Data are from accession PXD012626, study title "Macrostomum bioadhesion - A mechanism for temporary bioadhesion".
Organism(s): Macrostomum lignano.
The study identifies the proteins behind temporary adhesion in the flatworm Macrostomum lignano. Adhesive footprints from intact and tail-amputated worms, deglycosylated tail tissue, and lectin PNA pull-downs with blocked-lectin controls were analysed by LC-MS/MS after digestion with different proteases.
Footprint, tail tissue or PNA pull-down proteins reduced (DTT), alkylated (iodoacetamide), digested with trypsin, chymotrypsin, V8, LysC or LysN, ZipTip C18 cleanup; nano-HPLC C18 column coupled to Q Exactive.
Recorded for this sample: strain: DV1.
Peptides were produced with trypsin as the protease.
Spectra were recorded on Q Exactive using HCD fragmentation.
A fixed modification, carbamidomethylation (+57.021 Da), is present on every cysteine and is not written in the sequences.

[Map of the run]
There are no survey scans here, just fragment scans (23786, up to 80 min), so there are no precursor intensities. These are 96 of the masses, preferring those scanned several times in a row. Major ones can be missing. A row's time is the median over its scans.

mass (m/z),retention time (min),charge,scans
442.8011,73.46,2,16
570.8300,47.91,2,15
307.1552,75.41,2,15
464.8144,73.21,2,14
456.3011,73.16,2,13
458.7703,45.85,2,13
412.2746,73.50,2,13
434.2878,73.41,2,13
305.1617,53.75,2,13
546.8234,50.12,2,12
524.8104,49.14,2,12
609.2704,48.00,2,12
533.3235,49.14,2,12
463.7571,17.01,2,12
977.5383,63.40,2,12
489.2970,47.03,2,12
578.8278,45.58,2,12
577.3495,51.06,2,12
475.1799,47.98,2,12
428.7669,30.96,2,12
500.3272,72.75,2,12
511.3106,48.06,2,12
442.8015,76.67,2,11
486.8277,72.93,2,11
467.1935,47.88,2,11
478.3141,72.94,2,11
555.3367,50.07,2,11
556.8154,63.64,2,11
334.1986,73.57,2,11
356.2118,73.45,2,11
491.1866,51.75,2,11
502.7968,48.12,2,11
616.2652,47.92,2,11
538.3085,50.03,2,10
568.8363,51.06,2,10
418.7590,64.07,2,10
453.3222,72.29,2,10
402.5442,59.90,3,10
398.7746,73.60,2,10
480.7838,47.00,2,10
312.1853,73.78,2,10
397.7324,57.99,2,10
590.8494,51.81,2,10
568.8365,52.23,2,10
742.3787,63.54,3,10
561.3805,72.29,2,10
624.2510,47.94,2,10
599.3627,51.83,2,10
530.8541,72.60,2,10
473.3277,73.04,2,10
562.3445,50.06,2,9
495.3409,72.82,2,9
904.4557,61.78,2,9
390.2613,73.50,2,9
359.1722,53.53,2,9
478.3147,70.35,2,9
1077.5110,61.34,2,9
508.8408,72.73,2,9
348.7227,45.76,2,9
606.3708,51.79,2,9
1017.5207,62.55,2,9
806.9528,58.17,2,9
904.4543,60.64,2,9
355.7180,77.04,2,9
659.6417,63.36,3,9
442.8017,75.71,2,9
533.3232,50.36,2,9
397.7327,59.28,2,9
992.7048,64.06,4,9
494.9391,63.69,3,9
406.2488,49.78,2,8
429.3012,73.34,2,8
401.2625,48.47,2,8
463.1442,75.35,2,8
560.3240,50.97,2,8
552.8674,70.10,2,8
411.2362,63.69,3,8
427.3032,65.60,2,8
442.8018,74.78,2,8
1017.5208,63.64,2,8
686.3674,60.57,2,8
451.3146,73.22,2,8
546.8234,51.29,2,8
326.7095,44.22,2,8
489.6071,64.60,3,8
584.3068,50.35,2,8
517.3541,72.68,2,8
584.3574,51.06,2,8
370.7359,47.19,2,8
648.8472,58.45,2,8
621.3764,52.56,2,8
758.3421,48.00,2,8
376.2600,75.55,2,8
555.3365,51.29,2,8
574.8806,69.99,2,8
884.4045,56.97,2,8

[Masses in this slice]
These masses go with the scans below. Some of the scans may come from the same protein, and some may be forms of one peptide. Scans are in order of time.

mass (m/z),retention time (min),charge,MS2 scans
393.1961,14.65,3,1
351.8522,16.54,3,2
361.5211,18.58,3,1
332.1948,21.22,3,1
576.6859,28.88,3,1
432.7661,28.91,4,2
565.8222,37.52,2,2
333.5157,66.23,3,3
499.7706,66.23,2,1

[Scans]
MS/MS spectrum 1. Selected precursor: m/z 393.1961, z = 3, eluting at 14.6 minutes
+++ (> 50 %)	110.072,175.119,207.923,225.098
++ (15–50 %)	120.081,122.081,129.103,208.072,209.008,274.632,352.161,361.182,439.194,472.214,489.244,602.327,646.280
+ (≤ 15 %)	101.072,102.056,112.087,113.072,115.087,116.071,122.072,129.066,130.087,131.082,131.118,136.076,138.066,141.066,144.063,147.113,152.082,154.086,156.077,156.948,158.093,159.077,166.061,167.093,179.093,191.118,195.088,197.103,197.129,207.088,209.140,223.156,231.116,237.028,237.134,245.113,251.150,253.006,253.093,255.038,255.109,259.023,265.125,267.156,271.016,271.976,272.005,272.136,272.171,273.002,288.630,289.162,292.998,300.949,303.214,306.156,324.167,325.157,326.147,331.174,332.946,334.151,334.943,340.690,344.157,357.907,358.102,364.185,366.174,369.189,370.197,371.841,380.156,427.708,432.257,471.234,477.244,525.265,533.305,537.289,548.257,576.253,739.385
Peptide call: SHVDHLQGER (0.99)
Source protein: Kinesin-like protein (A0A1I8HVS2)
Peak labels:
101.072: immonium Q
102.056: immonium E
110.072: immonium H
112.087: immonium R-NH3
158.093: y1-NH3
175.119: y1
197.103: a2
207.088: b2-H2O
225.098: b2
288.630: b5(2+)
306.156: b3-H2O
324.167: b3
344.157: y3-NH3
352.161: internal HVD
361.182: y3
364.185: y9(3+)
370.197: y6(2+)
427.708: y7(2+)
439.194: b4
471.234: y4-H2O
472.214: y4-NH3
477.244: y8(2+)
489.244: y4
548.257: a5
576.253: b5
602.327: y5
739.385: y6

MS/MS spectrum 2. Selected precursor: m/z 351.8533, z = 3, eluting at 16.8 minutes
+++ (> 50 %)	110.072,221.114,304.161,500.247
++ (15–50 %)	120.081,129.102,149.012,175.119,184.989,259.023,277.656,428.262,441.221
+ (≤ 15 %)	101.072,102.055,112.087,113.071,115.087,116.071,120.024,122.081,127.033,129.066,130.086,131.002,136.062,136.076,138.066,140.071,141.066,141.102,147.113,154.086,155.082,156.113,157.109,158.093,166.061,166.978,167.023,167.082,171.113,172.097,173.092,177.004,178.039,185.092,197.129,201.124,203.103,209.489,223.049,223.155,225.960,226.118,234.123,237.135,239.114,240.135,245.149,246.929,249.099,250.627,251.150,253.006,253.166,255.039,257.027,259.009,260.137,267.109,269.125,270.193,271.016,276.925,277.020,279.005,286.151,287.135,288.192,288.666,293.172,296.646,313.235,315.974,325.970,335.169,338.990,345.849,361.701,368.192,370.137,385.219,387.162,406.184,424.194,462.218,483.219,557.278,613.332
Peptide call: LRDDLHER (0.99)
Source protein: Kinesin-like protein (A0A1I8HVS2)
Peak labels:
102.055: immonium E
110.072: immonium H
112.087: immonium R-NH3
157.109: y1-H2O
158.093: y1-NH3
175.119: y1
221.114: y3(2+)
223.155: internal LH-CO
239.114: internal HE-CO
249.099: internal HE-H2O
250.627: b4(2+)
251.150: internal LH
253.166: b2-NH3
267.109: internal HE
270.193: b2
277.656: y4(2+)
286.151: y2-H2O
287.135: y2-NH3
304.161: y2
335.169: y5(2+)
345.849: parent-H2O(3+)
368.192: b3-NH3
385.219: b3
387.162: internal RDD
424.194: y3-NH3
441.221: y3
462.218: y7-NH3(2+)
483.219: b4-NH3
500.247: b4
613.332: b5

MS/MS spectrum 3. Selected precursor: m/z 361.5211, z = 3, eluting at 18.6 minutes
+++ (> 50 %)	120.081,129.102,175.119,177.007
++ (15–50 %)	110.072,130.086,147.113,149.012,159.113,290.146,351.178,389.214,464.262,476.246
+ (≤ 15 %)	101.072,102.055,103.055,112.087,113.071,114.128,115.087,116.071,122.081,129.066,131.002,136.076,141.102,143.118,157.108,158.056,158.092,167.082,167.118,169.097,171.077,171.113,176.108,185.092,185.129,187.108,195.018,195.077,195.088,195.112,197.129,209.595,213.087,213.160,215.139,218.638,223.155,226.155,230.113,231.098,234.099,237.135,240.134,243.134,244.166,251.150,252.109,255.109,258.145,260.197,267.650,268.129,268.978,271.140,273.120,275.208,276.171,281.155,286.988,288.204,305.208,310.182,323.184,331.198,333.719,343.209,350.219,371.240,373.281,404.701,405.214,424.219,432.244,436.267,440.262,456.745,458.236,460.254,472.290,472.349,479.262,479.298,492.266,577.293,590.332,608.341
Peptide call: FKETTSVDR (0.98)
Source protein: non-specific serine/threonine protein kinase (BOX15_Mlig034205g2, A0A267F857)
Peak labels:
102.055: immonium E
112.087: immonium R-NH3
120.081: immonium F
157.108: y1-H2O
158.092: y1-NH3
175.119: y1
195.112: y3(2+)
230.113: y4-NH3(2+)
273.120: y2-NH3
276.171: b2
290.146: y2
389.214: y3
405.214: b3
458.236: y4-H2O
476.246: y4
577.293: y5

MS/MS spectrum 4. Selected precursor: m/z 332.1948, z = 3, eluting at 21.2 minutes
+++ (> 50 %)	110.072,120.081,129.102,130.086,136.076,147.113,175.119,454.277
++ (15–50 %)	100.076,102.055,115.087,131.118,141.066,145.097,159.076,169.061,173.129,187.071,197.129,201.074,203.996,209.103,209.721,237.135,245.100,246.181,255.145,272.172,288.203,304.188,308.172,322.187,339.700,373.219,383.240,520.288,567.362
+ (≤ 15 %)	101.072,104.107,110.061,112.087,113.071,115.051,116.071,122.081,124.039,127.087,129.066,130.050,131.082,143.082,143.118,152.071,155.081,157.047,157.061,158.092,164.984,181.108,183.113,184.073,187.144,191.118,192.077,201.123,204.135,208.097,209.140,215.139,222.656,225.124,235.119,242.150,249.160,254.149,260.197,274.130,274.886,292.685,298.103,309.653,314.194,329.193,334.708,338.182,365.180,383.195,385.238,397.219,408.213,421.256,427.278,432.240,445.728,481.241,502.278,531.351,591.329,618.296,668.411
Peptide call: LQGEIAHVK (0.90)
Peak labels:
101.072: immonium Q
102.055: immonium E
110.072: immonium H
129.102: y1-H2O
130.086: y1-NH3
147.113: y1
225.124: b2-NH3
242.150: b2
246.181: y2
308.172: internal AHV
322.187: internal IAH
339.700: y6-H2O(2+)
383.240: y3
421.256: internal IAHV
432.240: y8-H2O(2+)
454.277: y4
567.362: y5

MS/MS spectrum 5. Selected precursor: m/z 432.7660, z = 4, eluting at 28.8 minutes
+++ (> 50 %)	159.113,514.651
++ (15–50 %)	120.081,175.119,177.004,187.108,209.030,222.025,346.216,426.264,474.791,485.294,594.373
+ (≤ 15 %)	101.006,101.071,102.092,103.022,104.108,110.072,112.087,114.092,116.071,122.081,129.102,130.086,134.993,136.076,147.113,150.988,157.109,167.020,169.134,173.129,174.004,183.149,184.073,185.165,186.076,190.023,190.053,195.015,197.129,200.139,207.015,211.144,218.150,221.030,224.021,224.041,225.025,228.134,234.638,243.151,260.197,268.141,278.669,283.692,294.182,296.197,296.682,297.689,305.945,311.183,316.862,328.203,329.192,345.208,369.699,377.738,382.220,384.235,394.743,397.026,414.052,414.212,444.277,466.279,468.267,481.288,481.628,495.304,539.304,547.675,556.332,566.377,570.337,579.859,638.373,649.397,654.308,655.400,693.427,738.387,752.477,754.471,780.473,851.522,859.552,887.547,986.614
Peptide call: SVVQRPLPPVVAPGRR (0.99)
Source protein: 60S ribosomal protein L13 (BOX15_Mlig006280g1, A0A267FI49)
Peak labels:
101.071: immonium Q
112.087: immonium R-NH3
130.086: y3(3+)
157.109: y1-H2O
159.113: a2
169.134: internal PV-CO
175.119: y1
183.149: internal PL-CO
187.108: b2
197.129: internal PV
200.139: internal VQ-CO
211.144: internal PL
228.134: internal VQ
234.638: y4-NH3(2+)
243.151: y4(2+)
278.669: y5(2+)
294.182: internal PPV
296.197: internal PVV
311.183: internal PGR
316.862: y9(3+)
328.203: y6(2+)
377.738: y7(2+)
382.220: internal QRP
384.235: internal VQR
426.264: y8(2+)
466.279: y9-NH3(2+)
468.267: y4-NH3
474.791: y9(2+)
481.288: internal VQRP
481.628: y13(3+)
485.294: y4
495.304: internal QRPL
514.651: y14(3+)
539.304: y5-NH3
547.675: y15(3+)
556.332: y5
570.337: b5
579.859: y11(2+)
638.373: y6-NH3
649.397: y12-NH3(2+)
655.400: y6
752.477: a7
754.471: y7
780.473: b7
851.522: y8

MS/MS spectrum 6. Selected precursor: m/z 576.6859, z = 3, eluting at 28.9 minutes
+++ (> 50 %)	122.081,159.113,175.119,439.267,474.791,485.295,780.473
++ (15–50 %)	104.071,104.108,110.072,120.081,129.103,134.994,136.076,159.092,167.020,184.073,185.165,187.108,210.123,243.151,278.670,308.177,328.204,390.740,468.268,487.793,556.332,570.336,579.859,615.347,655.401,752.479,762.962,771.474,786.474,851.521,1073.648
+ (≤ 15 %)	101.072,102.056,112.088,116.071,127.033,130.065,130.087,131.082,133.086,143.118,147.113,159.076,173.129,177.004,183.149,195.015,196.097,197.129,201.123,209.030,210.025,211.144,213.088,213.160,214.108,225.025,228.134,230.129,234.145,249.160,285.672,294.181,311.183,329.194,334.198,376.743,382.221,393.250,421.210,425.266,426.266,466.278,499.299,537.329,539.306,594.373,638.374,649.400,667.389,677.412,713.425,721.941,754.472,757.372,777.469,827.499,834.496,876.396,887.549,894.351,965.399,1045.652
The same neutral mass as scan 5, at another charge and at about the same time. The peaks in common include that scan's y5(2+), y6, y6(2+), y7, y8, y8(2+), y9(2+) and y11(2+).
Peptide call: SVVQRPLPPVVAPGRR (0.99)
Source protein: 60S ribosomal protein L13 (BOX15_Mlig006280g1, A0A267FI49)
Peak labels:
101.072: immonium Q
112.088: immonium R-NH3
159.113: a2
175.119: y1
183.149: internal PL-CO
187.108: b2
197.129: internal PV
211.144: internal PL
228.134: internal VQ
243.151: y4(2+)
278.670: y5(2+)
285.672: b5(2+)
294.181: internal PPV
311.183: internal PGR
328.204: y6(2+)
334.198: b6(2+)
382.221: internal QRP
390.740: b7(2+)
393.250: internal PPVV
426.266: y8(2+)
439.267: b8(2+)
466.278: y9-NH3(2+)
468.268: y4-NH3
474.791: y9(2+)
485.295: y4
487.793: b9(2+)
537.329: b10(2+)
539.306: y5-NH3
556.332: y5
570.336: b5
579.859: y11(2+)
638.374: y6-NH3
649.400: y12-NH3(2+)
655.401: y6
667.389: b6
713.425: y13-NH3(2+)
721.941: y13(2+)
752.479: a7
754.472: y7
762.962: y14-NH3(2+)
771.474: y14(2+)
777.469: b15(2+)
780.473: b7
834.496: y8-NH3
851.521: y8
1045.652: a10
1073.648: b10

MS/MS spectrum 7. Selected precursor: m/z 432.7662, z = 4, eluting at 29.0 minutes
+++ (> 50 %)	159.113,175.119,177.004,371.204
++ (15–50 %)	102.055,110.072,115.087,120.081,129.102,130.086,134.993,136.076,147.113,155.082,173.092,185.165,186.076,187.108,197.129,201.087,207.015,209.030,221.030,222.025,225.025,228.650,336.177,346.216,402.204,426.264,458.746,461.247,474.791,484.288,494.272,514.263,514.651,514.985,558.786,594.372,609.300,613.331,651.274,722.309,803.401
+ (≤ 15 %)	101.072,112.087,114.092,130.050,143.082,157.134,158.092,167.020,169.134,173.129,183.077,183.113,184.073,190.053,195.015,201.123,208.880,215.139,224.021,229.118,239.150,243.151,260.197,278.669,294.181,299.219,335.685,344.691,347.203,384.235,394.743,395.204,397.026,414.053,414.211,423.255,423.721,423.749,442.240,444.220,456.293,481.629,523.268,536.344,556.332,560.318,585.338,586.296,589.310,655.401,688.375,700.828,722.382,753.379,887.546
Same neutral mass as scan 6, in a different charge state and at about the same time. Recurring here: scan 6's b2, y1, y4(2+), y5, y5(2+), y6, y8(2+) and y9(2+).
Peptide call: SVVQRPLPPVVAPGRR (0.99)
Source protein: 60S ribosomal protein L13 (BOX15_Mlig006280g1, A0A267FI49)
Peak labels:
101.072: immonium Q
112.087: immonium R-NH3
130.086: y3(3+)
158.092: y1-NH3
159.113: a2
175.119: y1
187.108: b2
243.151: y4(2+)
278.669: y5(2+)
426.264: y8(2+)
474.791: y9(2+)
481.629: y13(3+)
514.651: y14(3+)
514.985: y14(3+) isotope
556.332: y5
655.401: y6
Apparently also in the isolation window: VRDLEAELDQEQRK (4+), giving y1 147.113, b3 371.204, b4 484.288, y4 560.318, b5 613.331, y5 688.375, y6 803.401

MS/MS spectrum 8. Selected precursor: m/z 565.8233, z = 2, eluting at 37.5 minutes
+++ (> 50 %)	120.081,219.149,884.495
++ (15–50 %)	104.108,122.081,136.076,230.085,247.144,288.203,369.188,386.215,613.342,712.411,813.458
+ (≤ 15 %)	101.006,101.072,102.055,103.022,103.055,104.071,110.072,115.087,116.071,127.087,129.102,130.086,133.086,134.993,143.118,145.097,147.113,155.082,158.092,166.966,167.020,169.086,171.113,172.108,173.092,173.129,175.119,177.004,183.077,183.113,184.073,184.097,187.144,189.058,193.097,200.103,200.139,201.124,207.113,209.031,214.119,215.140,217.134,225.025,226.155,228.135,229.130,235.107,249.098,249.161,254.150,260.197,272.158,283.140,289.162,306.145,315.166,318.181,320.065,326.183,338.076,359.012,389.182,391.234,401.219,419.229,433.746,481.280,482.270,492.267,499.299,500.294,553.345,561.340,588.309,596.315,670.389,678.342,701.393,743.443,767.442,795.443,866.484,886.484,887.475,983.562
Peptide call: FVATVNLPGGR (0.90)
Source protein: 40S ribosomal protein S30 (A0A1I8G414)
Peak labels:
120.081: immonium F
127.087: internal PG-CO
143.118: internal VA-CO
145.097: internal AT-CO
155.082: internal PG
158.092: y1-NH3
171.113: internal VA
173.092: internal AT
173.129: internal TV-CO
175.119: y1
183.113: internal TV-H2O
200.139: internal NL-CO
201.124: internal TV
214.119: internal VN
219.149: a2
228.135: internal NL
247.144: b2
254.150: internal VAT-H2O
272.158: internal VAT
289.162: y3
315.166: internal TVN
318.181: b3
369.188: y4-NH3
386.215: y4
391.234: a4
401.219: b4-H2O
419.229: b4
433.746: y9-H2O(2+)
482.270: y5-NH3
499.299: y5
596.315: y6-NH3
613.342: y6
712.411: y7
795.443: y8-H2O
813.458: y8
866.484: y9-H2O
884.495: y9
983.562: y10

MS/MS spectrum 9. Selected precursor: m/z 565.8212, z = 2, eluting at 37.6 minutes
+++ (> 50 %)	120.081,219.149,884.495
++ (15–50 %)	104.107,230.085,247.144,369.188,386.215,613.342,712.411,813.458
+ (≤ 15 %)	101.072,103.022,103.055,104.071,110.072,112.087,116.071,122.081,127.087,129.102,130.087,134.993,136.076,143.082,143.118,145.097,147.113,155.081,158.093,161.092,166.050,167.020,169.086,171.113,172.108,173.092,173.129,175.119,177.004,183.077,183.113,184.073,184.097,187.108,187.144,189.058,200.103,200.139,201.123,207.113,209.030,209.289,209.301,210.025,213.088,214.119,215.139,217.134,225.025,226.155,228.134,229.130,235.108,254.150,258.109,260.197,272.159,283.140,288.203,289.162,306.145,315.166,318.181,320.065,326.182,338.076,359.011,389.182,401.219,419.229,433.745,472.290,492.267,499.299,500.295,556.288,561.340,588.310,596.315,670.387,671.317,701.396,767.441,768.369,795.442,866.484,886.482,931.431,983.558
The same precursor as scan 8 and at about the same time. The peaks in common include scan 8's y3, y4, y5, y6, y7, y8, y9 and y10.
Peptide call: FVATVNLPGGR (0.99)
Source protein: 40S ribosomal protein S30 (A0A1I8G414)
Peak labels:
112.087: immonium R-NH3
120.081: immonium F
127.087: internal PG-CO
143.118: internal VA-CO
145.097: internal AT-CO
155.081: internal PG
158.093: y1-NH3
171.113: internal VA
173.092: internal AT
173.129: internal TV-CO
175.119: y1
183.113: internal TV-H2O
200.139: internal NL-CO
201.123: internal TV
214.119: internal VN
219.149: a2
228.134: internal NL
247.144: b2
254.150: internal VAT-H2O
272.159: internal VAT
289.162: y3
315.166: internal TVN
318.181: b3
369.188: y4-NH3
386.215: y4
401.219: b4-H2O
419.229: b4
433.745: y9-H2O(2+)
499.299: y5
596.315: y6-NH3
613.342: y6
712.411: y7
795.442: y8-H2O
813.458: y8
866.484: y9-H2O
884.495: y9
983.558: y10

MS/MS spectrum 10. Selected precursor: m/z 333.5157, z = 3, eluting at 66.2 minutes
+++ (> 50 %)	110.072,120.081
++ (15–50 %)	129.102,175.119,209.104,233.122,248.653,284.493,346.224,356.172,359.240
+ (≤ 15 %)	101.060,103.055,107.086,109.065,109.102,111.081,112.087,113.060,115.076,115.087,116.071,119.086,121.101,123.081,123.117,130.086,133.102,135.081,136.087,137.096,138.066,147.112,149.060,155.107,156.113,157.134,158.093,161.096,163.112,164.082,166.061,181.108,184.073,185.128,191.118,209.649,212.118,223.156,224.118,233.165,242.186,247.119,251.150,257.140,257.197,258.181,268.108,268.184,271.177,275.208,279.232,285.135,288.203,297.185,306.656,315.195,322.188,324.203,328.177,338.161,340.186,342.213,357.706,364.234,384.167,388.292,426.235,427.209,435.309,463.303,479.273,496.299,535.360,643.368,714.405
Peptide call: FHAFHAIR (0.99)
Source protein: 60S ribosomal protein L13 (BOX15_Mlig006280g1, A0A267FI49)
Peak labels:
110.072: immonium H
112.087: immonium R-NH3
120.081: immonium F
157.134: internal AI-CO
158.093: y1-NH3
175.119: y1
181.108: internal HA-CO
185.128: internal AI
209.104: internal HA
248.653: y4(2+)
257.140: a2
271.177: y2-NH3
284.493: y7(3+)
285.135: b2
288.203: y2
322.188: y5(2+)
328.177: a3
338.161: b3-H2O
342.213: y3-NH3
356.172: b3
357.706: y6(2+)
359.240: y3
426.235: y7(2+)
427.209: internal AFHA
479.273: y4-NH3
496.299: y4
643.368: y5
714.405: y6

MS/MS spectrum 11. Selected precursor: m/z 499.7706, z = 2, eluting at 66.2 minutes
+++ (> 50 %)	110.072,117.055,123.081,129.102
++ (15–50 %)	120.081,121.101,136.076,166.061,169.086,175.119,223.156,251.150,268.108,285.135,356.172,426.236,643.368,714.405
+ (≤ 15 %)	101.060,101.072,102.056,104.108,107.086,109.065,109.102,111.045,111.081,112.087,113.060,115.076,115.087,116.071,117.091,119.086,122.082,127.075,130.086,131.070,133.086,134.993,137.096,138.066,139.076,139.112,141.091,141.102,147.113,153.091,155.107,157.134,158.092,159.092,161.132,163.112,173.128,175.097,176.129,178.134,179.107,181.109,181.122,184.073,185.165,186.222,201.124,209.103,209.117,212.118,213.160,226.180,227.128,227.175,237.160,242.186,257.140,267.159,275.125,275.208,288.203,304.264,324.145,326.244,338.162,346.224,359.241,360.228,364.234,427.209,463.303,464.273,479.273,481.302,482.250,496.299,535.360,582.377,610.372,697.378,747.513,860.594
The same neutral mass as scan 10, at another charge and at about the same time. Recurring here: that scan's b3, y1, y2, y3, y4, y5, y6 and y7(2+).
Peptide call: FHAFHAIR (0.99)
Source protein: 60S ribosomal protein L13 (BOX15_Mlig006280g1, A0A267FI49)
Peak labels:
110.072: immonium H
112.087: immonium R-NH3
120.081: immonium F
158.092: y1-NH3
175.119: y1
257.140: a2
285.135: b2
288.203: y2
338.162: b3-H2O
356.172: b3
359.241: y3
426.236: y7(2+)
427.209: internal AFHA
479.273: y4-NH3
496.299: y4
643.368: y5
697.378: y6-NH3
714.405: y6

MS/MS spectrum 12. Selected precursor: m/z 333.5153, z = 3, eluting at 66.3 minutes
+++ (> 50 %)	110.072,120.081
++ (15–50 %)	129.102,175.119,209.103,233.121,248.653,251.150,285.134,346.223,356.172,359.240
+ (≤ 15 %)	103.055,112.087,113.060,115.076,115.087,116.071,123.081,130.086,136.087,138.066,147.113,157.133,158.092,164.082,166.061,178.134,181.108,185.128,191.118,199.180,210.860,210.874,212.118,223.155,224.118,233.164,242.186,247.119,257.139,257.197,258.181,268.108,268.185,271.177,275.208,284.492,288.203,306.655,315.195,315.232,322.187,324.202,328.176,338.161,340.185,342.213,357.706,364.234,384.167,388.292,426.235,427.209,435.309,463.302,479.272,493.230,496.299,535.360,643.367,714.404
Same precursor as scan 10 and at about the same time. Recurring here: that scan's y4, y4(2+), y5, y5(2+), y6, y6(2+), y7(2+) and y7(3+).
Peptide call: FHAFHAIR (0.99)
Source protein: 60S ribosomal protein L13 (BOX15_Mlig006280g1, A0A267FI49)
Peak labels:
110.072: immonium H
112.087: immonium R-NH3
120.081: immonium F
157.133: internal AI-CO
158.092: y1-NH3
175.119: y1
181.108: internal HA-CO
185.128: internal AI
209.103: internal HA
248.653: y4(2+)
257.139: a2
271.177: y2-NH3
284.492: y7(3+)
285.134: b2
288.203: y2
322.187: y5(2+)
328.176: a3
338.161: b3-H2O
342.213: y3-NH3
356.172: b3
357.706: y6(2+)
359.240: y3
426.235: y7(2+)
427.209: internal AFHA
479.272: y4-NH3
493.230: internal HAFH
496.299: y4
643.367: y5
714.404: y6

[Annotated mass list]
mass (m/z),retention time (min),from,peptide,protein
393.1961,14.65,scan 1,SHVDHLQGER,Kinesin-like protein (A0A1I8HVS2)
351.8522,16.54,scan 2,LRDDLHER,Kinesin-like protein (A0A1I8HVS2)
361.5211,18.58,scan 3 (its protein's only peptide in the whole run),FKETTSVDR,non-specific serine/threonine protein kinase (A0A267F857) (rests on one peptide)
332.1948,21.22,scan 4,LQGEIAHVK,-
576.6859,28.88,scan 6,SVVQRPLPPVVAPGRR,60S ribosomal protein L13 (A0A267FI49)
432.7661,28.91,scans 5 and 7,SVVQRPLPPVVAPGRR,60S ribosomal protein L13 (A0A267FI49)
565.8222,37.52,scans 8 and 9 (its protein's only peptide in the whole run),FVATVNLPGGR,40S ribosomal protein S30 (A0A1I8G414) (rests on one peptide)
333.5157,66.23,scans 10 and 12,FHAFHAIR,60S ribosomal protein L13 (A0A267FI49)
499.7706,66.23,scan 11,FHAFHAIR,60S ribosomal protein L13 (A0A267FI49)

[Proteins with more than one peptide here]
- Scans 1 and 2: 2 peptides of Kinesin-like protein (A0A1I8HVS2). These scans cover residues 710-719 and 828-835 of its 1056 residues.
- Scans 5, 6, 7, 10, 11 and 12: 2 peptides of 60S ribosomal protein L13 (BOX15_Mlig006280g1, A0A267FI49). These scans cover residues 148-163 and 179-186 of its 210 residues.